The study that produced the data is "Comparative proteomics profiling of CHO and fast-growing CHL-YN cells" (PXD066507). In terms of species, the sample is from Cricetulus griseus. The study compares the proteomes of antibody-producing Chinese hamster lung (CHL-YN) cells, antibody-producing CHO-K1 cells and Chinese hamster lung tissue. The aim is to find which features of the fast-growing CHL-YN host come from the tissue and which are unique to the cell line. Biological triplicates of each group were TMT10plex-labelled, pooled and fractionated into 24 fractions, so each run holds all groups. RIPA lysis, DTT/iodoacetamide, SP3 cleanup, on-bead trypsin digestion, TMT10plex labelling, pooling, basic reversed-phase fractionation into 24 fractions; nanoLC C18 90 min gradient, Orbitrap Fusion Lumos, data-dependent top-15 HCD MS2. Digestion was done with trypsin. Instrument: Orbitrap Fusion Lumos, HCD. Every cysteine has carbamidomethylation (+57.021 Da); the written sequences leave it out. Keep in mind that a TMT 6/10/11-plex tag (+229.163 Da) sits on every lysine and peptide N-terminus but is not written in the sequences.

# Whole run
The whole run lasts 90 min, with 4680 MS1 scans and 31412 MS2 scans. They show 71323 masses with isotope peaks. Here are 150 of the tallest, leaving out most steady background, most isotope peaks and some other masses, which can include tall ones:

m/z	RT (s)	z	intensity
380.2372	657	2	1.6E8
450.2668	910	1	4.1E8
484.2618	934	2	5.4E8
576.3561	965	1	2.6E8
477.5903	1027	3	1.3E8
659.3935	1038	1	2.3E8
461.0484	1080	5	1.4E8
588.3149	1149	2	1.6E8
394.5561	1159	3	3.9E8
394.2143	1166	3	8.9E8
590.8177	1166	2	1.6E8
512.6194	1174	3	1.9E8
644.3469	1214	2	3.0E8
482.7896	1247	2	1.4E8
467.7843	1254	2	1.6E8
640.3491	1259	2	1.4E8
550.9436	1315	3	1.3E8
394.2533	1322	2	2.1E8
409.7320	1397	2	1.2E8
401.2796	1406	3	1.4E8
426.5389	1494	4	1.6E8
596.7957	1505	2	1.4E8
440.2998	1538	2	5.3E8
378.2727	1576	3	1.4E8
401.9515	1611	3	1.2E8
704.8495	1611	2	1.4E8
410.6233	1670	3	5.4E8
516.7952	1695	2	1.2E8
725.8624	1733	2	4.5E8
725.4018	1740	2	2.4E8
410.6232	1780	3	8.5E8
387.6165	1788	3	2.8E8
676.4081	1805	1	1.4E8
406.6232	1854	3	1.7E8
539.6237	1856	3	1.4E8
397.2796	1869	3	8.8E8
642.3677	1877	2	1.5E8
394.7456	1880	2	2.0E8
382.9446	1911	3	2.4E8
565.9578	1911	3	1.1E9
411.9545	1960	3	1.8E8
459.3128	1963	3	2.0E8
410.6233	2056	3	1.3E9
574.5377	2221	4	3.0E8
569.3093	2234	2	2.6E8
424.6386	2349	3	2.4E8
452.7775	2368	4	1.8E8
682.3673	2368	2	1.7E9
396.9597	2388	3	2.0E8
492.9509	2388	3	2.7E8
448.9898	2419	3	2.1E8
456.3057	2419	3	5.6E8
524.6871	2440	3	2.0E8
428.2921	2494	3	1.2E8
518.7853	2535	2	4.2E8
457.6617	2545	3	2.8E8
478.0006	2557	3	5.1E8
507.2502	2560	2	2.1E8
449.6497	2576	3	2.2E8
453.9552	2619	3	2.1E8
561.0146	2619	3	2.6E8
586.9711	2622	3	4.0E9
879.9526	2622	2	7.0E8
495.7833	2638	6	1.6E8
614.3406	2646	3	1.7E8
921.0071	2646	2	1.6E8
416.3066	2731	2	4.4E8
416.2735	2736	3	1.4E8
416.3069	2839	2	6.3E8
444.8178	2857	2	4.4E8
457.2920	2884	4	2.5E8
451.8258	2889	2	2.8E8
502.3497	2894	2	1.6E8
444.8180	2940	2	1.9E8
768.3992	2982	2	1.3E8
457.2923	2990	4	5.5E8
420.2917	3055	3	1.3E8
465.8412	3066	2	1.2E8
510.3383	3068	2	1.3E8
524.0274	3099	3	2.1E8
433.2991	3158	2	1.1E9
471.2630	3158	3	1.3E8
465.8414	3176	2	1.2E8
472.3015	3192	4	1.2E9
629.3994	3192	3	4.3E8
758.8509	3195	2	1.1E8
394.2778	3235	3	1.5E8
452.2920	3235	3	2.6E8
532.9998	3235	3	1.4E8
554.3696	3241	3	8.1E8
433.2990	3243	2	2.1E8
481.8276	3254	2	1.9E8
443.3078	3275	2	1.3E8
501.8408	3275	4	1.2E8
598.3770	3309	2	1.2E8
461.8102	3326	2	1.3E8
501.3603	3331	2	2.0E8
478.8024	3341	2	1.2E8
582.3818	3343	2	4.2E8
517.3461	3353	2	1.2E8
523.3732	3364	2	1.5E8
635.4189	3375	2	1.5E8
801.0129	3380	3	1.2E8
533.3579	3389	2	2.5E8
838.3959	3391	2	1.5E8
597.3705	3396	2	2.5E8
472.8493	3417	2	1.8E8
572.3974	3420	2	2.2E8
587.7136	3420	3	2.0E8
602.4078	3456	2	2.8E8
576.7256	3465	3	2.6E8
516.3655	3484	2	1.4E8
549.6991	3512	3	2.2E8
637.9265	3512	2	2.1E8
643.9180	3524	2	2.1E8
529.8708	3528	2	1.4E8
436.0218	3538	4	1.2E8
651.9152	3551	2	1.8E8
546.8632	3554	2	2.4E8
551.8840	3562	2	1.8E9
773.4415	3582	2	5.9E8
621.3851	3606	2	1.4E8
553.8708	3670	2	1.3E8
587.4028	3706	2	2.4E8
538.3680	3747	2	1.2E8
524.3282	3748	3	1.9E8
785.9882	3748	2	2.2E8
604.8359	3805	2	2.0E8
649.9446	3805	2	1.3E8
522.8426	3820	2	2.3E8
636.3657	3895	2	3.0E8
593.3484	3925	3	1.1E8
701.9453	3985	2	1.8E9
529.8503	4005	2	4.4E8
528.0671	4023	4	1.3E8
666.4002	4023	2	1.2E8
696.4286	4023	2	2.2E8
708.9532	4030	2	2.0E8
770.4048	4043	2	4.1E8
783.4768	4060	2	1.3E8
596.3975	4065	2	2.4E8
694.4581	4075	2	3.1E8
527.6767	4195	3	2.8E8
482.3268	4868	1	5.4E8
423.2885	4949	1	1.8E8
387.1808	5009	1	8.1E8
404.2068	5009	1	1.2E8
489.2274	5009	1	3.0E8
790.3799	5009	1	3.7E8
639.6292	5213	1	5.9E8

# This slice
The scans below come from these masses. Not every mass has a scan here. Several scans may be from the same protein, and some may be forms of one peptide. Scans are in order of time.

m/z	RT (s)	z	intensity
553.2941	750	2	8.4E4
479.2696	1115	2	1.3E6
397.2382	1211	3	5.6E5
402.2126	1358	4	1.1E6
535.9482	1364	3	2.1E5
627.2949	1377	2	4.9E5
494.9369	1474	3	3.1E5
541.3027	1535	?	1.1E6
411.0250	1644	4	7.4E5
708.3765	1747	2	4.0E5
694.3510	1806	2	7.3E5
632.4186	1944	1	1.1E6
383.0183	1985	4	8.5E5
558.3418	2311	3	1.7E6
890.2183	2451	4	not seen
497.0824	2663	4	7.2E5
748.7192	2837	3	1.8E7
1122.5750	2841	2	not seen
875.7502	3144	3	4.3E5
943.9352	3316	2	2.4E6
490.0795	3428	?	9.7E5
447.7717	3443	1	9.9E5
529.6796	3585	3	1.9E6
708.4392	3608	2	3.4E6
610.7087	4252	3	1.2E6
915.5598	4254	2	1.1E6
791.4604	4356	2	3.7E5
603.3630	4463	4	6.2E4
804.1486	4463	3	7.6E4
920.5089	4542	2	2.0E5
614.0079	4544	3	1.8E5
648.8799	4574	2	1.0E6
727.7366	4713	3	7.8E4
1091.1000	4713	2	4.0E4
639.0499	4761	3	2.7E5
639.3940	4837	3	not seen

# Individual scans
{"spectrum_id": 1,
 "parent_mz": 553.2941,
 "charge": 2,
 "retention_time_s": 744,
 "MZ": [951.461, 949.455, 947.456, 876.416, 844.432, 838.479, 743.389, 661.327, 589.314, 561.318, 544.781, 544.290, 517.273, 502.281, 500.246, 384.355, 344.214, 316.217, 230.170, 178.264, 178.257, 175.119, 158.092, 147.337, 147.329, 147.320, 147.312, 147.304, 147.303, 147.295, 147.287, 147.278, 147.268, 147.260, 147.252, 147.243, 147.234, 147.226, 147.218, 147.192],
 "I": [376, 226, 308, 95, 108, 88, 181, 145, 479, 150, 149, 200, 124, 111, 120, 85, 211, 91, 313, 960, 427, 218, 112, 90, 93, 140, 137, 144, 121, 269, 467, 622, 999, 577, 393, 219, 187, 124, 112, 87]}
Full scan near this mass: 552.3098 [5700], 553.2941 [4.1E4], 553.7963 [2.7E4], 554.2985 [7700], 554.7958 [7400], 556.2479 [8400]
Assignments: 175.119 is y1, 517.273 is y5, 661.327 is y7, 344.214 is b1, 502.281 is b3, 589.314 is b4, 743.389 is b6, 844.432 is b7, 158.092 is y1-NH3, 500.246 is y5-NH3, 316.217 is a1, 561.318 is a4, 544.290 is precursor-H2O²⁺, 544.781 is precursor-NH3²⁺, 230.170 is whole tag
Sequence: NTGSPGTSR - very strong

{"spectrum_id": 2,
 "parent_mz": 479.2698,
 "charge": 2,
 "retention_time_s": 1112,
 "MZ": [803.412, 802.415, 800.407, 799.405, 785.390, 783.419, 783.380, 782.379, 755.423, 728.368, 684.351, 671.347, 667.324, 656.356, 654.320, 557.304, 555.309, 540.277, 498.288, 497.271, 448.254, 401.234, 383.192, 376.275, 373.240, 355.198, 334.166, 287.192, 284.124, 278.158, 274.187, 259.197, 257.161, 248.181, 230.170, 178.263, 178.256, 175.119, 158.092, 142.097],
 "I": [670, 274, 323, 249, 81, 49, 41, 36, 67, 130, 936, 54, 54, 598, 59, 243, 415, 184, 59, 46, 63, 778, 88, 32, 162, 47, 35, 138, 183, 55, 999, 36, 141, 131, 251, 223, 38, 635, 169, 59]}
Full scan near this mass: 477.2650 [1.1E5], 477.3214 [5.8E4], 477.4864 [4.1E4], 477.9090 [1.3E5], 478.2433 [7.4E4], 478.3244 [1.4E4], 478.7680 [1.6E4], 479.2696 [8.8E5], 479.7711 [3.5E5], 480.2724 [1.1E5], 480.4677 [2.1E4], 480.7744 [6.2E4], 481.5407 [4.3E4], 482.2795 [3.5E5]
Assignments: 175.119 is y1, 274.187 is y2, 557.304 is y5, 671.347 is y6, 287.192 is b1, 401.234 is b2, 498.288 is b3, 555.309 is b4, 684.351 is b5, 783.419 is b6, 158.092 is y1-NH3, 257.161 is y2-NH3, 540.277 is y5-NH3, 654.320 is y6-NH3, 667.324 is b5-NH3, 259.197 is a1, 373.240 is a2, 656.356 is a5, 755.423 is a6, 284.124 is int(PGE), 383.192 is int(PGEV), 230.170 is whole tag
Sequence: GNPGEVR - very strong

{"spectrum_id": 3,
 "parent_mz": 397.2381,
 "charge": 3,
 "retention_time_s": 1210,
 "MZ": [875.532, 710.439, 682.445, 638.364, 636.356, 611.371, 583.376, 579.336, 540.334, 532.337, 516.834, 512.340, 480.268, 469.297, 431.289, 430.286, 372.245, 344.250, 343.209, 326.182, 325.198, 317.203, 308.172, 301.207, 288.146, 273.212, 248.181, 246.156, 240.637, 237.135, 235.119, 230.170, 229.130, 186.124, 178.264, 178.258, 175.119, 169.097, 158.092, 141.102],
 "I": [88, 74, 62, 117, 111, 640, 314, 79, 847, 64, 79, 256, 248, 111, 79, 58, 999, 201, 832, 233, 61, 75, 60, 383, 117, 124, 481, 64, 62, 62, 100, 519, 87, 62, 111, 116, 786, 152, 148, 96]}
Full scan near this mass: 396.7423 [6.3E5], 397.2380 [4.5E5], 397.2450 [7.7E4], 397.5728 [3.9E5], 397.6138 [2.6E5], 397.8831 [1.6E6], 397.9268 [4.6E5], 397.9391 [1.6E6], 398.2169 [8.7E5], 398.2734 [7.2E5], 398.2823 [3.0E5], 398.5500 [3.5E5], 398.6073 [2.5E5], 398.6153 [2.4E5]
Assignments: 175.119 is y1, 246.156 is y2, 343.209 is y3, 480.268 is y4, 240.637 is y4²⁺, 579.336 is y5, 301.207 is b1, 372.245 is b2, 469.297 is b3, 540.334 is b4, 611.371 is b5, 710.439 is b6, 158.092 is y1-NH3, 229.130 is y2-NH3, 325.198 is y3-H2O, 326.182 is y3-NH3, 273.212 is a1, 344.250 is a2, 512.340 is a4, 583.376 is a5, 682.445 is a6, 141.102 is int(AP-CO), 169.097 is int(AP), 235.119 is int(HP), 237.135 is int(VH), 308.172 is int(AVH), 230.170 is whole tag
Sequence: AAPAAVHPAR - very strong

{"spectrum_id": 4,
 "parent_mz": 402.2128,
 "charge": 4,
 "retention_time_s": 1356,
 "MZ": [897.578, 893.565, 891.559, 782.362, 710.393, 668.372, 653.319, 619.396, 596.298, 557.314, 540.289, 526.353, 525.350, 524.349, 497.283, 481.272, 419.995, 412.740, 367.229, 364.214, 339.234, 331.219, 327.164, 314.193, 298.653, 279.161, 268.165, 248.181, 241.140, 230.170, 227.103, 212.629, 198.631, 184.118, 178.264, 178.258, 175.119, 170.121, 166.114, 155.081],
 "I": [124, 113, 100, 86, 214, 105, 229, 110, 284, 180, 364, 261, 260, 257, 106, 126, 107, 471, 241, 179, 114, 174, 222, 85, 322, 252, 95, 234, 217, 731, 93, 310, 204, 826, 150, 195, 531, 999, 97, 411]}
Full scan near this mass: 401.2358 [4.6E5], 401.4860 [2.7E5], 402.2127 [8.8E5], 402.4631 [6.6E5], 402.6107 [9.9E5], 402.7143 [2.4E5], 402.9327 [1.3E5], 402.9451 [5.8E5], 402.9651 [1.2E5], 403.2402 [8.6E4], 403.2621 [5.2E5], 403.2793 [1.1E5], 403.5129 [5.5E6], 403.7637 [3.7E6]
Assignments: 175.119 is y1, 331.219 is y2, 166.114 is y2²⁺, 557.314 is y4, 279.161 is y4²⁺, 364.214 is y6²⁺, 412.740 is y7²⁺, 367.229 is b1, 184.118 is b1²⁺, 212.629 is b2²⁺, 481.272 is b3, 241.140 is b3²⁺, 596.298 is b4, 298.653 is b4²⁺, 653.319 is b5, 327.164 is b5²⁺, 782.362 is b6, 314.193 is y2-NH3, 540.289 is y4-NH3, 710.393 is y6-NH3, 339.234 is a1, 155.081 is int(PG), 227.103 is int(EP), 268.165 is int(PGL), 230.170 is whole tag
Sequence: HGGDGEPGLPERR - very strong

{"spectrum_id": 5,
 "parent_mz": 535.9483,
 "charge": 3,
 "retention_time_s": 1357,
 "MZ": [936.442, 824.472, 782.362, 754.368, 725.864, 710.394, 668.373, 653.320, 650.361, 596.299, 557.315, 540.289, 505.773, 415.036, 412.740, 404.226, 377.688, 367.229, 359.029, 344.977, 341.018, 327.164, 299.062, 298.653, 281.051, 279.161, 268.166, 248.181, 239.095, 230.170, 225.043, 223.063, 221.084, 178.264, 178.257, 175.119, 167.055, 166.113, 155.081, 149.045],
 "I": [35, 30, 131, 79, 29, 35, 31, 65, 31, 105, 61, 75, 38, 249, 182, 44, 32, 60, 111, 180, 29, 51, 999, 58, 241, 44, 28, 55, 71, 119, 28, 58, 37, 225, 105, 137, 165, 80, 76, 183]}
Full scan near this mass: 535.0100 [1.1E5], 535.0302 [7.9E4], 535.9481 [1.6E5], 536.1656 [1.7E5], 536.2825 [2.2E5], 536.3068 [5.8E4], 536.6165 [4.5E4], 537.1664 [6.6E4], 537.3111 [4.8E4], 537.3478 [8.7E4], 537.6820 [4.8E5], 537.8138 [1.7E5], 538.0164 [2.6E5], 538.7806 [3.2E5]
Same neutral mass as scan 4, at another charge and at about the same time. Recurring here: that scan's b5, b5²⁺, b6, y1, y2²⁺, y4, y4²⁺ and y7²⁺.
Assignments: 175.119 is y1, 166.113 is y2²⁺, 557.315 is y4, 279.161 is y4²⁺, 824.472 is y7, 412.740 is y7²⁺, 505.773 is y9²⁺, 367.229 is b1, 596.299 is b4, 298.653 is b4²⁺, 653.320 is b5, 327.164 is b5²⁺, 782.362 is b6, 936.442 is b8, 540.289 is y4-NH3, 710.394 is y6-NH3, 404.226 is y7-NH3²⁺, 754.368 is a6, 268.166 is int(PGL), 650.361 is int(PGLPER), 230.170 is whole tag
Sequence: HGGDGEPGLPERR - very strong

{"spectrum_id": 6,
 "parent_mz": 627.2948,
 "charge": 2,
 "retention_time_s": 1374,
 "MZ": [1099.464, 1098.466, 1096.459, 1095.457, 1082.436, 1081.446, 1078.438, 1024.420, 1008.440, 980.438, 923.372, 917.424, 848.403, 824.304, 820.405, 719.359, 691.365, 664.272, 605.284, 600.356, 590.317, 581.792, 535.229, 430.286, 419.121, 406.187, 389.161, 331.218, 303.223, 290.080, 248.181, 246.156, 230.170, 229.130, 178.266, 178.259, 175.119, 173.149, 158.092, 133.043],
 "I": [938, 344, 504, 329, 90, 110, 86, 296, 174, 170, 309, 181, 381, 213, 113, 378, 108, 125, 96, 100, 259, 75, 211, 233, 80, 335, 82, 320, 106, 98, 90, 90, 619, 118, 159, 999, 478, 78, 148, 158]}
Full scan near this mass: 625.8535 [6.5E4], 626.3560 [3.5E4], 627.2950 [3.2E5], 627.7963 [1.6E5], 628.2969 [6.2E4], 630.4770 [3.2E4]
Assignments: 175.119 is y1, 246.156 is y2, 406.187 is y3, 535.229 is y4, 664.272 is y5, 824.304 is y6, 923.372 is y7, 331.218 is b1, 430.286 is b2, 590.317 is b3, 719.359 is b4, 848.403 is b5, 1008.440 is b6, 158.092 is y1-NH3, 229.130 is y2-NH3, 389.161 is y3-NH3, 303.223 is a1, 691.365 is a4, 820.405 is a5, 980.438 is a6, 290.080 is int(CE), 419.121 is int(CEE), 133.043 is imm. C(cam), 230.170 is whole tag
Sequence: TVCEECAR - very strong

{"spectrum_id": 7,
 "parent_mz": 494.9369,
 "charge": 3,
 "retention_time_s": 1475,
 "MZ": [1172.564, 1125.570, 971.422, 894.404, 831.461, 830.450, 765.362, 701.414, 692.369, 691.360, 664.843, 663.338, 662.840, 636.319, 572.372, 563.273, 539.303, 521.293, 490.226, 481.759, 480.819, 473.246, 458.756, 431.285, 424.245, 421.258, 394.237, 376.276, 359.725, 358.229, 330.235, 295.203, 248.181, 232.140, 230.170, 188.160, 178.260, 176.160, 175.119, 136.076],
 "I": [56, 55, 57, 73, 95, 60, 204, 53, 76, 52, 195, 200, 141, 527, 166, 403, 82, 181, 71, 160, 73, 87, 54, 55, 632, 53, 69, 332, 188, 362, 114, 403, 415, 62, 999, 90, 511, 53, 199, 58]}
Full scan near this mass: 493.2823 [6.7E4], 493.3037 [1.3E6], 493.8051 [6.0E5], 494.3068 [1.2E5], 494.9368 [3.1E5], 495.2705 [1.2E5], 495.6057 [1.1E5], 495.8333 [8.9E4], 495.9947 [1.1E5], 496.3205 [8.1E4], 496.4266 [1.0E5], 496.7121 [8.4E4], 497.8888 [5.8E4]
Assignments: 376.276 is y1, 295.203 is y3²⁺, 359.725 is y4²⁺, 424.245 is y5²⁺, 481.759 is y6²⁺, 1125.570 is y7, 358.229 is b1, 521.293 is b2, 636.319 is b3, 765.362 is b4, 894.404 is b5, 572.372 is y3-NH3, 701.414 is y4-NH3, 830.450 is y5-NH3, 473.246 is y6-NH3²⁺, 330.235 is a1, 136.076 is imm. Y, 230.170 is whole tag
Sequence: QYN[+0.9840]EEGRK - very strong

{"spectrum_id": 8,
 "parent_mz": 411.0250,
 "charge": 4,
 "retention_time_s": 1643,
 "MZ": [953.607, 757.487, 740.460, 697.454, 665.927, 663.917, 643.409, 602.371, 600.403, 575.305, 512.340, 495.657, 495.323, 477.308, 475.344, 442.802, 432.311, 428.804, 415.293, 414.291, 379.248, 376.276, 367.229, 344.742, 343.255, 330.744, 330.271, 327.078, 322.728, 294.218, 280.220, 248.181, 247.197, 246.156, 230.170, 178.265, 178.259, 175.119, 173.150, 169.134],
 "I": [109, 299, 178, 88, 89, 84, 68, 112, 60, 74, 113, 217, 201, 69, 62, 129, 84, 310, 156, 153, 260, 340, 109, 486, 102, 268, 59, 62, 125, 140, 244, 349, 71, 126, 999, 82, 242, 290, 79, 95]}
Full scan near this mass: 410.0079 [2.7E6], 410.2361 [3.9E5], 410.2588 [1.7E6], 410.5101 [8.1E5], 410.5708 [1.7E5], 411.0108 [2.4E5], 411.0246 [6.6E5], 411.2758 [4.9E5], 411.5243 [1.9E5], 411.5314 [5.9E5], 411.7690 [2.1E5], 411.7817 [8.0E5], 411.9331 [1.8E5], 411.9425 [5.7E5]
Assignments: 175.119 is y1, 246.156 is y2, 757.487 is y5, 379.248 is y5²⁺, 953.607 is y7, 477.308 is y7²⁺, 294.218 is b1²⁺, 344.742 is b2²⁺, 442.802 is b4²⁺, 643.409 is y4-NH3, 740.460 is y5-NH3, 512.340 is int(PGK), 230.170 is whole tag
Sequence: KTPVPGKAR - very strong

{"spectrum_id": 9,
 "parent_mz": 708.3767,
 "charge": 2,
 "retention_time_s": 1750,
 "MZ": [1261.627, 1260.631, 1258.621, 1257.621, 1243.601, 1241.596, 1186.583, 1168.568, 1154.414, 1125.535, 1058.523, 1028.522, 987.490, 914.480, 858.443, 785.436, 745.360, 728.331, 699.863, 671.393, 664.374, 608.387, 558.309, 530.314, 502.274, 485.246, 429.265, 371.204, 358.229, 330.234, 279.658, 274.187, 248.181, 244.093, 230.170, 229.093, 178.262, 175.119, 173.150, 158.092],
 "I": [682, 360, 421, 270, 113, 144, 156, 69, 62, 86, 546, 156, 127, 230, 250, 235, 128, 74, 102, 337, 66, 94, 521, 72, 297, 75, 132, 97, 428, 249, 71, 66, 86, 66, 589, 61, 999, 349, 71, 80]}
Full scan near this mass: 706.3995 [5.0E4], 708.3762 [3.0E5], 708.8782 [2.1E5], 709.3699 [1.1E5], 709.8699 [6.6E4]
Assignments: 175.119 is y1, 274.187 is y2, 502.274 is y4, 745.360 is y6, 858.443 is y7, 987.490 is y8, 1058.523 is y9, 358.229 is b1, 429.265 is b2, 558.309 is b3, 671.393 is b4, 785.436 is b5, 914.480 is b6, 1028.522 is b7, 158.092 is y1-NH3, 371.204 is y3-NH3, 485.246 is y4-NH3, 728.331 is y6-NH3, 1125.535 is b8-NH3, 330.234 is a1, 530.314 is a3, 699.863 is precursor-NH3²⁺, 229.093 is int(NN), 244.093 is int(NE), 230.170 is whole tag
Sequence: QAEINENNVR - very strong

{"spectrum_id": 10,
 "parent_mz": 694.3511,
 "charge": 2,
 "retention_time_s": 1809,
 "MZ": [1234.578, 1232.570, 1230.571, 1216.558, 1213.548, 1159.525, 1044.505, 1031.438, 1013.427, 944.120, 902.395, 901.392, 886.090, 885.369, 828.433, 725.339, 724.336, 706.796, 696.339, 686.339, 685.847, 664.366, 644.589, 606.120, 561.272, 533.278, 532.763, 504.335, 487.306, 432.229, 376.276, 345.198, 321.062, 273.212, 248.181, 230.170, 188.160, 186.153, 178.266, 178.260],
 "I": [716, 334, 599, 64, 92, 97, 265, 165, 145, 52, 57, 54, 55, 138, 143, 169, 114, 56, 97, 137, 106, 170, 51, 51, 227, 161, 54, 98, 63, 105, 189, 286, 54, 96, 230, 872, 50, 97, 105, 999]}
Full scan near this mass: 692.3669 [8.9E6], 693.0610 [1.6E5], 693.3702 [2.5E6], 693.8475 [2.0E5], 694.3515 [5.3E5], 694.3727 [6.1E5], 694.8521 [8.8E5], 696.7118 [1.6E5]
Assignments: 376.276 is y1, 504.335 is y2, 664.366 is y3, 345.198 is b1, 432.229 is b2, 561.272 is b3, 724.336 is b4, 487.306 is y2-NH3, 533.278 is a3, 696.339 is a4, 230.170 is whole tag
Sequence: DSEYCQK - very strong

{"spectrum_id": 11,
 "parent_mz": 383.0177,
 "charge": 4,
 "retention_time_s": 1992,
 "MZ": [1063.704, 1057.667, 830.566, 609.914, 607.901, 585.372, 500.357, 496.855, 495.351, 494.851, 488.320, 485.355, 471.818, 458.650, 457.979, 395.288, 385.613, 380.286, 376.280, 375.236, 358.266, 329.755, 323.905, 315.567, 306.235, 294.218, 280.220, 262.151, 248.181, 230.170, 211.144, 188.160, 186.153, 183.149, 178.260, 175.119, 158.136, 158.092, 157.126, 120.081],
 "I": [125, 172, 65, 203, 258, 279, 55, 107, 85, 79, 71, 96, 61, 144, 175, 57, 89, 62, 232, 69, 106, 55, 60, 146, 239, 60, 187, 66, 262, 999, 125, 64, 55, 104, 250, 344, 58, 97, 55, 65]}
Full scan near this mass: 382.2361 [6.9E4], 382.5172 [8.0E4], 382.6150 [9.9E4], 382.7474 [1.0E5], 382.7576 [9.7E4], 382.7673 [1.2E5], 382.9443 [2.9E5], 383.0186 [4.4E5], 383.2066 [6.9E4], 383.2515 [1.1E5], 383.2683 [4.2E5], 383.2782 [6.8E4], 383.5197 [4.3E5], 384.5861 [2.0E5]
Assignments: 175.119 is y1, 262.151 is y2, 375.236 is y3, 488.320 is y4, 585.372 is y5, 471.818 is y6²⁺, 294.218 is b1²⁺, 315.567 is b2³⁺, 385.613 is b4³⁺, 158.092 is y1-NH3, 230.170 is whole tag
Sequence: KKPLISR - strong

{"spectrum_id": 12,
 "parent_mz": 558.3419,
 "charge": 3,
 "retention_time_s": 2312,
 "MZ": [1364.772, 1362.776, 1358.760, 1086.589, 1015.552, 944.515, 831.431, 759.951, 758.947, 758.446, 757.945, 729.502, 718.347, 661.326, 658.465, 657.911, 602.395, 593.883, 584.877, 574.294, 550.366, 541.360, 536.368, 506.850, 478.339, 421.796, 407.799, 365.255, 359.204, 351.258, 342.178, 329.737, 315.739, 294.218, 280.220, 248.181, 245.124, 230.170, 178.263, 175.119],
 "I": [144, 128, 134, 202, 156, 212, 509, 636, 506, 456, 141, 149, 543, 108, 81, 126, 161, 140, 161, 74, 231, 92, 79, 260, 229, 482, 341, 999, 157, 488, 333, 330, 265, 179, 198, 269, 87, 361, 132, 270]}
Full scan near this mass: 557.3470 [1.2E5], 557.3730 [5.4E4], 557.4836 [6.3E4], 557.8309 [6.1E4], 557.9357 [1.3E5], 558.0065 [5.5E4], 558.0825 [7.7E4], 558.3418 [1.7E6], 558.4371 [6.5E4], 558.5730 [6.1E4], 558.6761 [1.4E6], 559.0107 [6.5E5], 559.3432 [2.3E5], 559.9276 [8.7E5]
Assignments: 175.119 is y1, 359.204 is y3, 574.294 is y5, 661.326 is y6, 718.347 is y7, 831.431 is y8, 944.515 is y9, 1015.552 is y10, 1086.589 is y11, 294.218 is b1²⁺, 658.465 is b2, 329.737 is b2²⁺, 729.502 is b3, 365.255 is b3²⁺, 421.796 is b4²⁺, 478.339 is b5²⁺, 506.850 is b6²⁺, 550.366 is b7²⁺, 593.883 is b8²⁺, 657.911 is b9²⁺, 245.124 is y2-NH3, 342.178 is y3-NH3, 541.360 is b7-H2O²⁺, 584.877 is b8-H2O²⁺, 230.170 is whole tag
Sequence: KAAILGSSQPSR - very strong

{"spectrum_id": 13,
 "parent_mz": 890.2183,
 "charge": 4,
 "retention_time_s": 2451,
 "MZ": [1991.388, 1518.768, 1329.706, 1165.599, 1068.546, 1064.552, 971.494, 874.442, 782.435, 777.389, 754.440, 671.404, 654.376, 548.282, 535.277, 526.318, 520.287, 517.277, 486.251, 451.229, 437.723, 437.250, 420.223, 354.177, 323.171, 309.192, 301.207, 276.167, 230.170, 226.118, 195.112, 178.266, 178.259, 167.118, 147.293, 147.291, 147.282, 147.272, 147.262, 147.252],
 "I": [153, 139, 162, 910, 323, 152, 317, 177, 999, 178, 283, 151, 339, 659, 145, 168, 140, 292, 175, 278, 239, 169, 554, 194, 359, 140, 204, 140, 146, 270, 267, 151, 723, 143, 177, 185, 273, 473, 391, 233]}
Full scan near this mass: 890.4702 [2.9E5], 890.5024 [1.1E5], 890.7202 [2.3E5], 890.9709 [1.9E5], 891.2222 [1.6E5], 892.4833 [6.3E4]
Assignments: 777.389 is y7, 874.442 is y8, 437.723 is y8²⁺, 971.494 is y9, 486.251 is y9²⁺, 1068.546 is y10, 1165.599 is y11, 1518.768 is y14, 301.207 is b1, 526.318 is b3, 654.376 is b4, 782.435 is b5, 1329.706 is b10, 754.440 is a5, 323.171 is int(QPP), 354.177 is int(PQQ), 420.223 is int(QPPP), 451.229 is int(QQPP), 517.277 is int(PPPPQ), 548.282 is int(PPPQQ), 230.170 is whole tag
Sequence: APQQQPPPQQPPPPQPPPQQPPPPPSYSPAR - strong

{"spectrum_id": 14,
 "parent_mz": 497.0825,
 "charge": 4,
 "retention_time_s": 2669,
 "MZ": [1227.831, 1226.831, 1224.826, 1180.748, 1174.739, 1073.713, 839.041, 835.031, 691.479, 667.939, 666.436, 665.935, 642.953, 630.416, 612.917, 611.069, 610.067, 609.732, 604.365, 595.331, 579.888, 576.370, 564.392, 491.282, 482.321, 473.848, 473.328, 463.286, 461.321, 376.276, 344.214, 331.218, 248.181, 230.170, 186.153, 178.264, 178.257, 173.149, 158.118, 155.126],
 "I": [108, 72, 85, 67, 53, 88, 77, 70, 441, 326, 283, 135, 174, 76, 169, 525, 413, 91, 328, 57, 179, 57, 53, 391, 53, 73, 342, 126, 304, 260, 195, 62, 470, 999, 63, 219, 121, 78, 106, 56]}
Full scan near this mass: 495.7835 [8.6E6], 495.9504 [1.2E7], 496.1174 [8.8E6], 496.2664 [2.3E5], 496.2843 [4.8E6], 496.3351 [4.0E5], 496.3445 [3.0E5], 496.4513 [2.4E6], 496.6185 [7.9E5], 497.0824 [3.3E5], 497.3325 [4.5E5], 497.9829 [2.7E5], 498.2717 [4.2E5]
Assignments: 376.276 is y1, 473.328 is y2, 642.953 is y5²⁺, 691.479 is y6²⁺, 461.321 is y6³⁺, 344.214 is b1, 491.282 is b2, 604.365 is b3, 463.286 is a2, 576.370 is a3, 230.170 is whole tag
Sequence: NFIPPKKPK - very strong

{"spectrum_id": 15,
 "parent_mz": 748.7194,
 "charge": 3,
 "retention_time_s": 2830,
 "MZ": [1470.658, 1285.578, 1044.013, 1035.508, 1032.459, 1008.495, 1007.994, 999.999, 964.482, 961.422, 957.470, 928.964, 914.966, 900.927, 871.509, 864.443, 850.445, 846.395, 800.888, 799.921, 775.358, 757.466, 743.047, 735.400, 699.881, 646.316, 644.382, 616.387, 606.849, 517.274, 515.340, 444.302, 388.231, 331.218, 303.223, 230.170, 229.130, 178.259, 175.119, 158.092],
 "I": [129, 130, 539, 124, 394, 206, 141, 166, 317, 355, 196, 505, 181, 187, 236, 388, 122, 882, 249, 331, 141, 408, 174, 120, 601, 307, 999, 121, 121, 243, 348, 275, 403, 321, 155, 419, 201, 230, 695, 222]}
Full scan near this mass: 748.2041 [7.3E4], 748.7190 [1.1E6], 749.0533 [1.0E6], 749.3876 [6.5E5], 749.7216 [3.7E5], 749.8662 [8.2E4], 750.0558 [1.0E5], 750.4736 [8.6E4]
Assignments: 175.119 is y1, 388.231 is y4, 517.274 is y5, 646.316 is y6, 775.358 is y7, 846.395 is y8, 961.422 is y9, 1032.459 is y10, 800.888 is y15²⁺, 900.927 is y17²⁺, 957.470 is y18²⁺, 331.218 is b1, 444.302 is b2, 515.340 is b3, 644.382 is b4, 757.466 is b5, 871.509 is b6, 606.849 is b9²⁺, 699.881 is b11²⁺, 735.400 is b12²⁺, 799.921 is b13²⁺, 864.443 is b14²⁺, 928.964 is b15²⁺, 964.482 is b16²⁺, 999.999 is b17²⁺, 158.092 is y1-NH3, 229.130 is y2-NH3, 1285.578 is y12-NH3, 1470.658 is y14-NH3, 303.223 is a1, 616.387 is a4, 743.047 is precursor-NH3³⁺, 230.170 is whole tag
Sequence: TLAEINANRADAEEEAAAR - very strong

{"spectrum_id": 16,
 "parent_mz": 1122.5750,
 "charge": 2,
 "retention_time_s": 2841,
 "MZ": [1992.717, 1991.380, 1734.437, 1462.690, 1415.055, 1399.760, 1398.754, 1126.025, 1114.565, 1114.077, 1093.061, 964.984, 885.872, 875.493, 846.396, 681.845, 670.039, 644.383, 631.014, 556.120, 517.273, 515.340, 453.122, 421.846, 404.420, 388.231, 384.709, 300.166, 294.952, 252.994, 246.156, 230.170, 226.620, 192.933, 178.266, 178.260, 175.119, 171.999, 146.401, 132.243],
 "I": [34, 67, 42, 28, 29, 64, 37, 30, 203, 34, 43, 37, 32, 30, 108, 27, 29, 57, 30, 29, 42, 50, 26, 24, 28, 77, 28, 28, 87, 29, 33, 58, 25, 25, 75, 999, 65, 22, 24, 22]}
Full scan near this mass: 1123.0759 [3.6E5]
The same neutral mass as scan 15, at another charge and at about the same time. The peaks in common include that scan's b3, b4, y1, y4, y5 and y8.
Assignments: 175.119 is y1, 246.156 is y2, 388.231 is y4, 517.273 is y5, 846.396 is y8, 515.340 is b3, 644.383 is b4, 1398.754 is b11, 300.166 is y3-NH3, 230.170 is whole tag
Sequence: TLAEINANRADAEEEAAAR - strong

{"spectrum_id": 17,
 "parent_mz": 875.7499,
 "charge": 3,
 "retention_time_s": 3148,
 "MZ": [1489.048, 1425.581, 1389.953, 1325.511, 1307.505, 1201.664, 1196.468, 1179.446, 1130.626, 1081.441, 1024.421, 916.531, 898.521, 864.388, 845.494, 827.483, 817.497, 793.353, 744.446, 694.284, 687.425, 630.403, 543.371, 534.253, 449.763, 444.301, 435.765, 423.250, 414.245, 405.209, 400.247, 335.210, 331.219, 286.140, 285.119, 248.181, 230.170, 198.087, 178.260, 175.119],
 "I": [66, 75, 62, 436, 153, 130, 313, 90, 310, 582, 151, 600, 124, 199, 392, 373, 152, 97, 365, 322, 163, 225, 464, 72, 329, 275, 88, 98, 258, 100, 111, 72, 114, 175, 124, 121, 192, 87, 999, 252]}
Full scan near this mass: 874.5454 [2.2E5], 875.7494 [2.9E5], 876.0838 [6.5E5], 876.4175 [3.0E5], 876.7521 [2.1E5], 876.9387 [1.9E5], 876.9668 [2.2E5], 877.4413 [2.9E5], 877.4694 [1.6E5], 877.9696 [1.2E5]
Assignments: 175.119 is y1, 405.209 is y3, 534.253 is y4, 694.284 is y5, 793.353 is y6, 864.388 is y7, 1024.421 is y8, 1081.441 is y9, 1196.468 is y10, 1325.511 is y11, 331.219 is b1, 444.301 is b2, 543.371 is b3, 630.403 is b4, 687.425 is b5, 744.446 is b6, 845.494 is b7, 916.531 is b8, 1130.626 is b10, 1201.664 is b11, 1179.446 is y10-NH3, 1307.505 is y11-H2O, 827.483 is b7-H2O, 898.521 is b8-H2O, 817.497 is a7, 286.140 is int(AVD), 230.170 is whole tag
Sequence: TLVSGGTAVDAVEN[+0.9840]GCAVCETER - strong

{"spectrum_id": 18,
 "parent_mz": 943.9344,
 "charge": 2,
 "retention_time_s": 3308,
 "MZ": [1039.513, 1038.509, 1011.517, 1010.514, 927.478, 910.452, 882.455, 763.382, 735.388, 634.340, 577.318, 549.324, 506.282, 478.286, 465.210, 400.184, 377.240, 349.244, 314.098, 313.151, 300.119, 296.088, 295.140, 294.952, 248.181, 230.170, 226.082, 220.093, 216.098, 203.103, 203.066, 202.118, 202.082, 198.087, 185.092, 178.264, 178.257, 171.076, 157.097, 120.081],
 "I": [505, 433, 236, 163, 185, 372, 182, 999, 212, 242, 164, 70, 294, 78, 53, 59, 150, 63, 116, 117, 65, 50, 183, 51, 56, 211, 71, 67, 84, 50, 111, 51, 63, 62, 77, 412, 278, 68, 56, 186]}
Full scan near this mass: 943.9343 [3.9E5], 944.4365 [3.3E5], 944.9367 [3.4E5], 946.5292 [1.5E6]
Assignments: 220.093 is y2, 377.240 is b1, 506.282 is b2, 577.318 is b3, 634.340 is b4, 763.382 is b5, 910.452 is b6, 1038.509 is b7, 202.082 is y2-H2O, 203.066 is y2-NH3, 349.244 is a1, 478.286 is a2, 549.324 is a3, 735.388 is a5, 882.455 is a6, 1010.514 is a7, 157.097 is int(PS-CO), 185.092 is int(PS), 198.087 is int(SQ-H2O), 216.098 is int(SQ), 295.140 is int(QPS-H2O), 313.151 is int(QPS), 400.184 is int(PSQS), 120.081 is imm. F, 230.170 is whole tag, 1039.513 is b7 isotope
Sequence: FEAGEFQPSQSTENS - very strong

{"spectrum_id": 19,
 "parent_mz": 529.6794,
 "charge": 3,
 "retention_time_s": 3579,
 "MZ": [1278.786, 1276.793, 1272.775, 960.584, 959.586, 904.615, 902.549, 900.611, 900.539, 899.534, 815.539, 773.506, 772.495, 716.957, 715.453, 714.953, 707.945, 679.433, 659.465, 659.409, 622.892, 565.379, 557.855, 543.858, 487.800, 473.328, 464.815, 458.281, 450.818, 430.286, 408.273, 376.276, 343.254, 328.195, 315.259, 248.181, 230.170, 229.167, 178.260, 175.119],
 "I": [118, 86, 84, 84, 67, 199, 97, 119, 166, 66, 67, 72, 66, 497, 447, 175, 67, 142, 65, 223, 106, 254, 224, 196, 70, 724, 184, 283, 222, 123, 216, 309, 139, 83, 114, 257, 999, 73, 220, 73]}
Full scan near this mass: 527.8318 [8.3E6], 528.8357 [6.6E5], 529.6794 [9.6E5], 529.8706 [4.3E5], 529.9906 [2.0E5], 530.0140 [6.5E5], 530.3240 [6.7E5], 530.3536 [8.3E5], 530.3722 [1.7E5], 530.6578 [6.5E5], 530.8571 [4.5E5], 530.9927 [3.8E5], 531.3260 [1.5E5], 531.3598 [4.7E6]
Assignments: 376.276 is y1, 473.328 is y2, 659.409 is y3, 772.495 is y4, 565.379 is y5²⁺, 622.892 is y6²⁺, 343.254 is b1, 458.281 is b2, 815.539 is b3, 408.273 is b3²⁺, 464.815 is b4²⁺, 557.855 is b5²⁺, 315.259 is a1, 430.286 is a2, 230.170 is whole tag
Sequence: IDKIWPK - strong; or LDKIWPK - very weak
The I/L forms fit the peaks equally well.

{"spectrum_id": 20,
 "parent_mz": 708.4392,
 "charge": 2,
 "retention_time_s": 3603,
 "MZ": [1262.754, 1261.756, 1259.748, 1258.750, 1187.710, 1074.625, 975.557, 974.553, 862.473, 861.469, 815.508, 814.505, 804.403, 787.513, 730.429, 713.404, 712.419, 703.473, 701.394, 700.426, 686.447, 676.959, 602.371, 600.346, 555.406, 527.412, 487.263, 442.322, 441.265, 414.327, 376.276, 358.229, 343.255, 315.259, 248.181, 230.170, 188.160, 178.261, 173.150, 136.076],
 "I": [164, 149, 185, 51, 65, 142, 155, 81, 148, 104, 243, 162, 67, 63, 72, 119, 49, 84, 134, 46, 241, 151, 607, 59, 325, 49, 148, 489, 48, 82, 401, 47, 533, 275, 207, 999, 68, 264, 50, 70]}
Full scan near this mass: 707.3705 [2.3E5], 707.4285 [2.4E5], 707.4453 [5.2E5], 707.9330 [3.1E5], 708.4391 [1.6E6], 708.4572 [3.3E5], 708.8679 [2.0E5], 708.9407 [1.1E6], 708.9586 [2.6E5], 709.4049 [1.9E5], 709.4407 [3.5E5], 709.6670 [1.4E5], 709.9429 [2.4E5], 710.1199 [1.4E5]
Assignments: 376.276 is y1, 602.371 is y3, 730.429 is y4, 861.469 is y5, 974.553 is y6, 343.255 is b1, 442.322 is b2, 555.406 is b3, 686.447 is b4, 814.505 is b5, 712.419 is y4-H2O, 713.404 is y4-NH3, 315.259 is a1, 414.327 is a2, 527.412 is a3, 230.170 is whole tag
Sequence: LVLMQPEK - very strong

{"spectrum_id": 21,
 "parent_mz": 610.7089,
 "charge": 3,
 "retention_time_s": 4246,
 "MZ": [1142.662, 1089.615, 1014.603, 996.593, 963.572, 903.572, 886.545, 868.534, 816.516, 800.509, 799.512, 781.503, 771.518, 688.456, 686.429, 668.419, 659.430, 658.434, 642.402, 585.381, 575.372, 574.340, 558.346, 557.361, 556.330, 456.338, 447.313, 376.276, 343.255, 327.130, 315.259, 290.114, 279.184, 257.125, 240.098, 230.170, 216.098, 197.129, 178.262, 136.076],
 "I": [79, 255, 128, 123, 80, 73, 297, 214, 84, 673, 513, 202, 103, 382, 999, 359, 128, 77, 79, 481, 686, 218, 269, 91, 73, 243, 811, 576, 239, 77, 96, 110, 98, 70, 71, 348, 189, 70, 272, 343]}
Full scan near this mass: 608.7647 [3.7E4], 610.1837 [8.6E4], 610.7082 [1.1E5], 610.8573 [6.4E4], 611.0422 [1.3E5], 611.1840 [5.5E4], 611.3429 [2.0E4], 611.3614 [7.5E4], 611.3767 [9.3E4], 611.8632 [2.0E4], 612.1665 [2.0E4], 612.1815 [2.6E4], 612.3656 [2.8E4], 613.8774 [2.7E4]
Assignments: 376.276 is y1, 447.313 is y2, 575.372 is y3, 688.456 is y4, 816.516 is y5, 343.255 is b1, 456.338 is b2, 585.381 is b3, 686.429 is b4, 799.512 is b5, 886.545 is b6, 1014.603 is b7, 1142.662 is b8, 557.361 is y3-H2O, 558.346 is y3-NH3, 668.419 is b4-H2O, 781.503 is b5-H2O, 868.534 is b6-H2O, 996.593 is b7-H2O, 315.259 is a1, 658.434 is a4, 771.518 is a5, 216.098 is int(SQ), 257.125 is int(QQ), 230.170 is whole tag
Sequence: IIETLSQQLQAK - very strong

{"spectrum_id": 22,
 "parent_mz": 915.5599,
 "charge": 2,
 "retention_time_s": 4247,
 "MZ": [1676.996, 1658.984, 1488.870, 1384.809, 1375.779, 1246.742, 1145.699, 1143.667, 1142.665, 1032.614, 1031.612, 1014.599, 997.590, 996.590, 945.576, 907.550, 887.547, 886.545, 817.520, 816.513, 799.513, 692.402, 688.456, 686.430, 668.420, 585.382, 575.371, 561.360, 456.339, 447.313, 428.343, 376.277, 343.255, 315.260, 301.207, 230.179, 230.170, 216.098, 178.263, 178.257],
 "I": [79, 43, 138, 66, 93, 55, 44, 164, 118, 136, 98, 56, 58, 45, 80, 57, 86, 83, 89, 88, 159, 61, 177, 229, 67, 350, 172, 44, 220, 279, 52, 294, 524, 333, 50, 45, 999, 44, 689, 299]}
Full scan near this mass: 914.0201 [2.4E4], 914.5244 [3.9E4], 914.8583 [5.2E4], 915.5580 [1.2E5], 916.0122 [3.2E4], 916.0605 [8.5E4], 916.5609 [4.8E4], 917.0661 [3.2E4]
Same neutral mass as scan 21, at another charge and at about the same time. The peaks in common include scan 21's b6, b7, b8, y1, y2, y3, y4 and y5.
Assignments: 376.277 is y1, 447.313 is y2, 575.371 is y3, 688.456 is y4, 816.513 is y5, 1031.612 is y7, 343.255 is b1, 456.339 is b2, 585.382 is b3, 686.430 is b4, 799.513 is b5, 886.545 is b6, 1014.599 is b7, 1142.665 is b8, 668.420 is b4-H2O, 996.590 is b7-H2O, 315.260 is a1, 428.343 is a2, 216.098 is int(SQ), 230.170 is whole tag, 817.520 is y5 isotope, 887.547 is b6 isotope, 1143.667 is b8 isotope
Sequence: IIETLSQQLQAK - very strong

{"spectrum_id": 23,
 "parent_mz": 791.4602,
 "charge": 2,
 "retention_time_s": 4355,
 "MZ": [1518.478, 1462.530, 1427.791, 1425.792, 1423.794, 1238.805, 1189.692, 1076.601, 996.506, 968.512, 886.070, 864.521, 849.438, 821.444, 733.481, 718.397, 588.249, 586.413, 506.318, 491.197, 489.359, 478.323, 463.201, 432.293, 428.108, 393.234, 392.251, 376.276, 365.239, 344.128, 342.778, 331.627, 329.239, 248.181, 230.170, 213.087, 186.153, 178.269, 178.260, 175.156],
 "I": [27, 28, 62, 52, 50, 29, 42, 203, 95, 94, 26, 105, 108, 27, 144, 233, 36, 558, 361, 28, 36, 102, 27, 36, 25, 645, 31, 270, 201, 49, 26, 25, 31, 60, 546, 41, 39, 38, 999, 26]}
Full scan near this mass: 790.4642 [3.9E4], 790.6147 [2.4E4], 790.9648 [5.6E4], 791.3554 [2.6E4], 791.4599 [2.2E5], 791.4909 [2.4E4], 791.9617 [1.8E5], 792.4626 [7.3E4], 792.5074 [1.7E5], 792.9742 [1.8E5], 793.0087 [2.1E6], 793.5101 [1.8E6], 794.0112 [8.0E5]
Assignments: 376.276 is y1, 489.359 is y2, 586.413 is y3, 733.481 is y4, 864.521 is y5, 1076.601 is y7, 1189.692 is y8, 393.234 is b1, 506.318 is b2, 718.397 is b4, 849.438 is b5, 996.506 is b6, 365.239 is a1, 478.323 is a2, 821.444 is a5, 968.512 is a6, 213.087 is int(PD), 344.128 is int(PDM), 491.197 is int(PDMF), 588.249 is int(PDMFP), 230.170 is whole tag
Sequence: YLPDMFPIK - very strong

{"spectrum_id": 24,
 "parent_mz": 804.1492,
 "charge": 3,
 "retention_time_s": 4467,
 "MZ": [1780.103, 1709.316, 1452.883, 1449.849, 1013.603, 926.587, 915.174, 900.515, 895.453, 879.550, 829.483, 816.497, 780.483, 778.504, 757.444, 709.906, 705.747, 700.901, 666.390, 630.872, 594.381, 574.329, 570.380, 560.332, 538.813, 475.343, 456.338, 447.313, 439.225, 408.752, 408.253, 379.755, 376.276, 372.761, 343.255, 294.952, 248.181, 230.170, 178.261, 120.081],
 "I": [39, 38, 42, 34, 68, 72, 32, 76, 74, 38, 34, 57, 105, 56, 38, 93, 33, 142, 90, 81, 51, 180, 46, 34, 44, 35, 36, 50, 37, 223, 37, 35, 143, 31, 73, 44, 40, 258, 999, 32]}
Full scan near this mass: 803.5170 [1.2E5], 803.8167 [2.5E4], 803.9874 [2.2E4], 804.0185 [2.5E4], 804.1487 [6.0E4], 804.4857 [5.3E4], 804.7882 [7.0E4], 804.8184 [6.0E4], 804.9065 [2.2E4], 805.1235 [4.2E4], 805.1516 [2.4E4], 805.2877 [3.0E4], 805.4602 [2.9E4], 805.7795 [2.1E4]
Assignments: 376.276 is y1, 475.343 is y2, 780.483 is y5, 879.550 is y6, 816.497 is b3, 408.752 is b3²⁺, 538.813 is b5²⁺, 574.329 is b6²⁺, 630.872 is b7²⁺, 666.390 is b8²⁺, 709.906 is b9²⁺, 700.901 is b9-H2O²⁺, 757.444 is b10-H2O²⁺, 120.081 is imm. F, 230.170 is whole tag
Sequence: KNDPYALASLVSFAVK - very strong
Probable co-eluting peptide: LINMQAIFAK/2 at m/z 803.99, with 447.313 is y2, 456.338 is b2, 570.380 is b3, 594.381 is y3, 778.504 is y5, 829.483 is b5, 900.515 is b6, 1013.603 is b7

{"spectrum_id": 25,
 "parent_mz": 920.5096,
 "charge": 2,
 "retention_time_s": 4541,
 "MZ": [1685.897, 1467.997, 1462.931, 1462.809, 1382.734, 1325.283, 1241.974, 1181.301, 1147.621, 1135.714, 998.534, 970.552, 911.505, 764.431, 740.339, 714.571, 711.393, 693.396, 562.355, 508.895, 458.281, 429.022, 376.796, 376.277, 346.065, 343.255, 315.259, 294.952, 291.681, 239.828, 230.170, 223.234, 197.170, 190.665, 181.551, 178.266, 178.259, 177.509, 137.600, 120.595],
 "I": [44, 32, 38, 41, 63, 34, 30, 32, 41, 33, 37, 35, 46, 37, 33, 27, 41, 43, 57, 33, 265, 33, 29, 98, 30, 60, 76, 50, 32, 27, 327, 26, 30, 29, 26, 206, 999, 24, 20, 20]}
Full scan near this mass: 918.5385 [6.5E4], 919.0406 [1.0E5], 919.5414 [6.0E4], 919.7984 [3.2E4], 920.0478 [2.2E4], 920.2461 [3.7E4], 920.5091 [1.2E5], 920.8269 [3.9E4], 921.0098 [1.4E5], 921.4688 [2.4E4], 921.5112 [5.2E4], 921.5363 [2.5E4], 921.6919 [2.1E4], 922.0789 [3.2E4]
Assignments: 376.277 is y1, 562.355 is y2, 693.396 is y3, 764.431 is y4, 911.505 is y5, 998.534 is y6, 1382.734 is y10, 343.255 is b1, 458.281 is b2, 1147.621 is b9, 711.393 is b5-H2O, 315.259 is a1, 230.170 is whole tag
Sequence: IDPSSLSFAMWK - very strong

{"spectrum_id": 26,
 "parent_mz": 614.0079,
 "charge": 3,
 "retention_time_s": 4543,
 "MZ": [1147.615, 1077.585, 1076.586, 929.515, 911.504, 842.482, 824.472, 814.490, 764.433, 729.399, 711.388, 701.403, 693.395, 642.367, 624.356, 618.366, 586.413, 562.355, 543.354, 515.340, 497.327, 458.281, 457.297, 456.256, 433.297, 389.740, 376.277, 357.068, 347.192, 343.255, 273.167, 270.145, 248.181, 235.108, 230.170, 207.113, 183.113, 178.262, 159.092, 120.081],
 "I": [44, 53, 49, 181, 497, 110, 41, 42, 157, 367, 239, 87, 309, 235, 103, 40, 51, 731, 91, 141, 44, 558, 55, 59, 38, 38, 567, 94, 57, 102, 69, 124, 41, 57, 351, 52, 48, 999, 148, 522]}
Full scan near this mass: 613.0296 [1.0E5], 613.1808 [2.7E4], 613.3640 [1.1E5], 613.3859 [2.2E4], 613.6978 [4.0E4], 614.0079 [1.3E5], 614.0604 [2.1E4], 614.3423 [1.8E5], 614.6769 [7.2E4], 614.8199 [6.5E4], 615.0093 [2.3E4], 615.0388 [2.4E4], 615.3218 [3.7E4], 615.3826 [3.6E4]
The same neutral mass as scan 25, at another charge and at about the same time. Recurring here: scan 25's b1, b2, b9, y1, y2, y3, y4 and y5.
Assignments: 376.277 is y1, 562.355 is y2, 693.395 is y3, 764.433 is y4, 911.504 is y5, 456.256 is y5²⁺, 343.255 is b1, 458.281 is b2, 642.367 is b4, 729.399 is b5, 842.482 is b6, 929.515 is b7, 1076.586 is b8, 1147.615 is b9, 273.167 is y2-NH3²⁺, 624.356 is b4-H2O, 711.388 is b5-H2O, 824.472 is b6-H2O, 701.403 is a5, 814.490 is a6, 207.113 is int(SF-CO), 235.108 is int(SF), 120.081 is imm. F, 159.092 is imm. W, 230.170 is whole tag, 1077.585 is b8 isotope
Sequence: IDPSSLSFAMWK - very strong

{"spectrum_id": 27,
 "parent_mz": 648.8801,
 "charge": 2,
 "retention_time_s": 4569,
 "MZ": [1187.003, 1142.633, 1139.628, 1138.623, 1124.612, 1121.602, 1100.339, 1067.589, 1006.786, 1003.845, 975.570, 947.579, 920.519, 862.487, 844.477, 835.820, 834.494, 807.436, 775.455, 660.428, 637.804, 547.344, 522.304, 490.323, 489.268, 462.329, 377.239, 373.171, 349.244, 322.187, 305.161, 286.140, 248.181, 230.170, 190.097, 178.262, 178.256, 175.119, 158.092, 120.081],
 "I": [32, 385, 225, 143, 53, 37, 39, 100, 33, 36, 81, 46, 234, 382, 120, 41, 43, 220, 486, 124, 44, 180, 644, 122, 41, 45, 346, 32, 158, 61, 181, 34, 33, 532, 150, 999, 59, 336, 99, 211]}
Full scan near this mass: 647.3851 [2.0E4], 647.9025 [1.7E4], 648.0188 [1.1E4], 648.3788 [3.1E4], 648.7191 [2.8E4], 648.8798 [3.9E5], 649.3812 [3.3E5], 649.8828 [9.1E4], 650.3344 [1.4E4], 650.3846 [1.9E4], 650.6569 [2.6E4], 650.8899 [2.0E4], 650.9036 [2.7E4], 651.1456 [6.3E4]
Assignments: 175.119 is y1, 322.187 is y2, 522.304 is y4, 807.436 is y7, 920.519 is y8, 377.239 is b1, 490.323 is b2, 547.344 is b3, 660.428 is b4, 775.455 is b5, 862.487 is b6, 975.570 is b7, 158.092 is y1-NH3, 305.161 is y2-NH3, 844.477 is b6-H2O, 349.244 is a1, 462.329 is a2, 834.494 is a6, 947.579 is a7, 286.140 is int(GLD), 373.171 is int(GLDS), 120.081 is imm. F, 230.170 is whole tag
Sequence: FIGLDSIFR - very strong

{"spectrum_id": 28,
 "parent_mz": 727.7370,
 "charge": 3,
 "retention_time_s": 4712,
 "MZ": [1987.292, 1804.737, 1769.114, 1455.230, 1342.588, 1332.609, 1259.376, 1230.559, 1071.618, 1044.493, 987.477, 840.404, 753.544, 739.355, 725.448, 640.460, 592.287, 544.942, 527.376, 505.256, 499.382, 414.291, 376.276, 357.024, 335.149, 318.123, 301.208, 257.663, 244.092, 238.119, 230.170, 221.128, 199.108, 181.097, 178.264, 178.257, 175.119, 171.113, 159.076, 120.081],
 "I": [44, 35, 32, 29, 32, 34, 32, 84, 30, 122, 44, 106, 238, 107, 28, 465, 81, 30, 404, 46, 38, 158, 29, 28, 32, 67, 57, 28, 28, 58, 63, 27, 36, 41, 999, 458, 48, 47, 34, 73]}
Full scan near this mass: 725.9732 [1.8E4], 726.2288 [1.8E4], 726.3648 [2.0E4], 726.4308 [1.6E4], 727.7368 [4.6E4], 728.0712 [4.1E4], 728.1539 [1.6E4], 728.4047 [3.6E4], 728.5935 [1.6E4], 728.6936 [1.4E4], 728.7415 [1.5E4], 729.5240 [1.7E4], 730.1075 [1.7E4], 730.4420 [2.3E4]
Assignments: 175.119 is y1, 335.149 is y2, 505.256 is y4, 592.287 is y5, 739.355 is y6, 840.404 is y7, 987.477 is y8, 1044.493 is y9, 1230.559 is y11, 301.208 is b1, 414.291 is b2, 527.376 is b3, 640.460 is b4, 753.544 is b5, 318.123 is y2-NH3, 499.382 is a3, 159.076 is int(TG), 171.113 is int(GI), 181.097 is int(PT-H2O), 199.108 is int(PT), 244.092 is int(GEG), 120.081 is imm. F, 230.170 is whole tag
Sequence: ALLLLPTGEGFTFSGICR - very strong

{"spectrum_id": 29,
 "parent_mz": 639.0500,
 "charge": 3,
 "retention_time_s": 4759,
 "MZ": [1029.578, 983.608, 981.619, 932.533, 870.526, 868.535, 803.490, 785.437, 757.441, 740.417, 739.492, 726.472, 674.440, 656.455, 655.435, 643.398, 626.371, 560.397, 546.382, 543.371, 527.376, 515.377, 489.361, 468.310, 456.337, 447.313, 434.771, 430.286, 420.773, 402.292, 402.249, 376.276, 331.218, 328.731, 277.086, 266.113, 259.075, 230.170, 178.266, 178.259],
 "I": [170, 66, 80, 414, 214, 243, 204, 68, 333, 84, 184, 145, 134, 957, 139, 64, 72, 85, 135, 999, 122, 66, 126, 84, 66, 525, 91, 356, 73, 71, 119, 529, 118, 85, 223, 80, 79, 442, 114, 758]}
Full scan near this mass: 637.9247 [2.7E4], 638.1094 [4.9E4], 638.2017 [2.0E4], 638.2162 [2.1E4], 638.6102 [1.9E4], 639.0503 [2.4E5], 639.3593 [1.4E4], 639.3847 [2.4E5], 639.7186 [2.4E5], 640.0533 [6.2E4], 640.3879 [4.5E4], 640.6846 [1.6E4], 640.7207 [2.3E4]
Assignments: 376.276 is y1, 447.313 is y2, 546.382 is y3, 643.398 is y4, 757.441 is y5, 870.526 is y6, 983.608 is y7, 331.218 is b1, 430.286 is b2, 543.371 is b3, 656.455 is b4, 803.490 is b5, 932.533 is b6, 626.371 is y4-NH3, 740.417 is y5-NH3, 739.492 is b5-CH4SO, 868.535 is b6-CH4SO, 981.619 is b7-CH4SO, 402.292 is a2, 515.377 is a3, 259.075 is int(M[+15.9949]E-H2O), 277.086 is int(M[+15.9949]E), 230.170 is whole tag
Sequence: TVLIM[+15.9949]ELINN[-17.0265]VAK - moderate

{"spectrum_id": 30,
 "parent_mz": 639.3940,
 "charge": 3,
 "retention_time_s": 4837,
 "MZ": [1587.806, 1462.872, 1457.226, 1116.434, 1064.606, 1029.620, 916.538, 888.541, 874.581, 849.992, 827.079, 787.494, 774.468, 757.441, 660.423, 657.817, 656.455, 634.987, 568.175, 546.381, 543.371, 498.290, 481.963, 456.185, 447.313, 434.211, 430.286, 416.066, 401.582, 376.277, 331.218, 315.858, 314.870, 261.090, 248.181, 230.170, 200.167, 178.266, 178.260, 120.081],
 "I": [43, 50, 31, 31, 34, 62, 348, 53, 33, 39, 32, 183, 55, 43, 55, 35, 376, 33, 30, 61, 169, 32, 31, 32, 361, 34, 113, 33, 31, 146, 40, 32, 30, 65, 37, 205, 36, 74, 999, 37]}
Assignments: 376.277 is y1, 447.313 is y2, 546.381 is y3, 660.423 is y4, 774.468 is y5, 331.218 is b1, 430.286 is b2, 543.371 is b3, 656.455 is b4, 787.494 is b5, 916.538 is b6, 1029.620 is b7, 757.441 is y5-NH3, 888.541 is a6, 261.090 is int(ME), 230.170 is whole tag
Sequence: TVLIMELINNVAK - very strong

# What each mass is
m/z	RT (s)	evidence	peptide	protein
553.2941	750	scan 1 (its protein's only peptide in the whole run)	NTGSPGTSR	Ripk2 (rests on one peptide)
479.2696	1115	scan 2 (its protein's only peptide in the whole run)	GNPGEVR	Ighmbp2 (rests on one peptide)
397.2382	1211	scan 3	AAPAAVHPAR	Atp5f1b
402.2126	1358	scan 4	HGGDGEPGLPERR	Hnrnpul1
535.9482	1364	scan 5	HGGDGEPGLPERR	Hnrnpul1
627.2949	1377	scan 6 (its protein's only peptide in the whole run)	TVCEECAR	E3 ubiquitin-protein ligase MIB2 (A0A061ICM2) (rests on one peptide)
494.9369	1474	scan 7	QYN[+0.9840]EEGRK	Hnrnpul1
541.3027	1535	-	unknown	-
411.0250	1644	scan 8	KTPVPGKAR	Rap1b
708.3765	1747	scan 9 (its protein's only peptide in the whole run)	QAEINENNVR	Mbip (rests on one peptide)
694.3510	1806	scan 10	DSEYCQK	DHX29
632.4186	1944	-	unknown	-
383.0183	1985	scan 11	KKPLISR	a variant or close relative of Atp2b1
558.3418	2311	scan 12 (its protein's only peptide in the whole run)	KAAILGSSQPSR	Cast (rests on one peptide)
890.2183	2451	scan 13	APQQQPPPQQPPPPQPPPQQPPPPPSYSPAR	Hnrnpul1
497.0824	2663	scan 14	NFIPPKKPK	Atp2b1
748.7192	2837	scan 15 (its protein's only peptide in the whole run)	TLAEINANRADAEEEAAAR	Dync1i2 (rests on one peptide)
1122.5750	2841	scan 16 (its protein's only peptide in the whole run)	TLAEINANRADAEEEAAAR	Dync1i2 (rests on one peptide)
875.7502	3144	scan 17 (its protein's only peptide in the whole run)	TLVSGGTAVDAVEN[+0.9840]GCAVCETER	Aga (rests on one peptide)
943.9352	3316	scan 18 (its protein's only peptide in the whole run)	FEAGEFQPSQSTENS	Cytochrome c oxidase assembly factor 6 homolog (G3GWZ0) (rests on one peptide)
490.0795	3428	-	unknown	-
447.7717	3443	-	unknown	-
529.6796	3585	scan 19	IDKIWPK	Atp2b1
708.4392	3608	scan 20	LVLMQPEK	Protein disulfide-isomerase (A0A061HWS2)
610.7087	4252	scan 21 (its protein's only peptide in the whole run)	IIETLSQQLQAK	Prefoldin subunit 2 (A0A061I4J0) (rests on one peptide)
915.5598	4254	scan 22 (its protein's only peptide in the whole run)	IIETLSQQLQAK	Prefoldin subunit 2 (A0A061I4J0) (rests on one peptide)
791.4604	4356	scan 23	YLPDMFPIK	SCARB1
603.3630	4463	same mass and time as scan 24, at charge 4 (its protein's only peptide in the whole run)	KNDPYALASLVSFAVK	Itga8 (rests on one peptide)
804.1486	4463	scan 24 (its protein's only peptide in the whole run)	KNDPYALASLVSFAVK	Itga8 (rests on one peptide)
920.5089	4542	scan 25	IDPSSLSFAMWK	SCARB1
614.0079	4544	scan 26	IDPSSLSFAMWK	SCARB1
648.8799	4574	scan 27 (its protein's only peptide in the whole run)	FIGLDSIFR	Ptgr3 (rests on one peptide)
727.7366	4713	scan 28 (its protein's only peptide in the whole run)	ALLLLPTGEGFTFSGICR	Polynucleotide 5'-hydroxyl-kinase NOL9 (A0A8C2QN95) (rests on one peptide)
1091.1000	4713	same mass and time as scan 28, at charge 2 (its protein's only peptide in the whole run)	ALLLLPTGEGFTFSGICR	Polynucleotide 5'-hydroxyl-kinase NOL9 (A0A8C2QN95) (rests on one peptide)
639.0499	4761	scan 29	TVLIM[+15.9949]ELINN[-17.0265]VAK (uncertain)	Atp5f1b, if the peptide is right
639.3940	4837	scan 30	TVLIMELINNVAK	Atp5f1b

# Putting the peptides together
- Scans 3 and 30: 2 peptides of ATP synthase subunit beta (Atp5f1b, A0A8C2MCJ6). These scans cover residues 35-44 and 213-225 of its 529 residues. Scan 29 may belong here too.
- Scans 4, 5, 7 and 13: 3 peptides of Heterogeneous nuclear ribonucleoprotein U-like protein 1 isoform X2 (Hnrnpul1, A0A9J7K157). These scans cover residues 65-77, 619-626 and 721-751 of its 886 residues.
- Scans 11, 14 and 19: 3 peptides of Calcium-transporting ATPase (Atp2b1, A0A8C2MK36) or of its close relatives.
- Scans 23, 25 and 26: 2 peptides of Scavenger receptor class B member 1 (SCARB1, Q60417). These scans cover residues 46-57 and 194-202 of its 509 residues.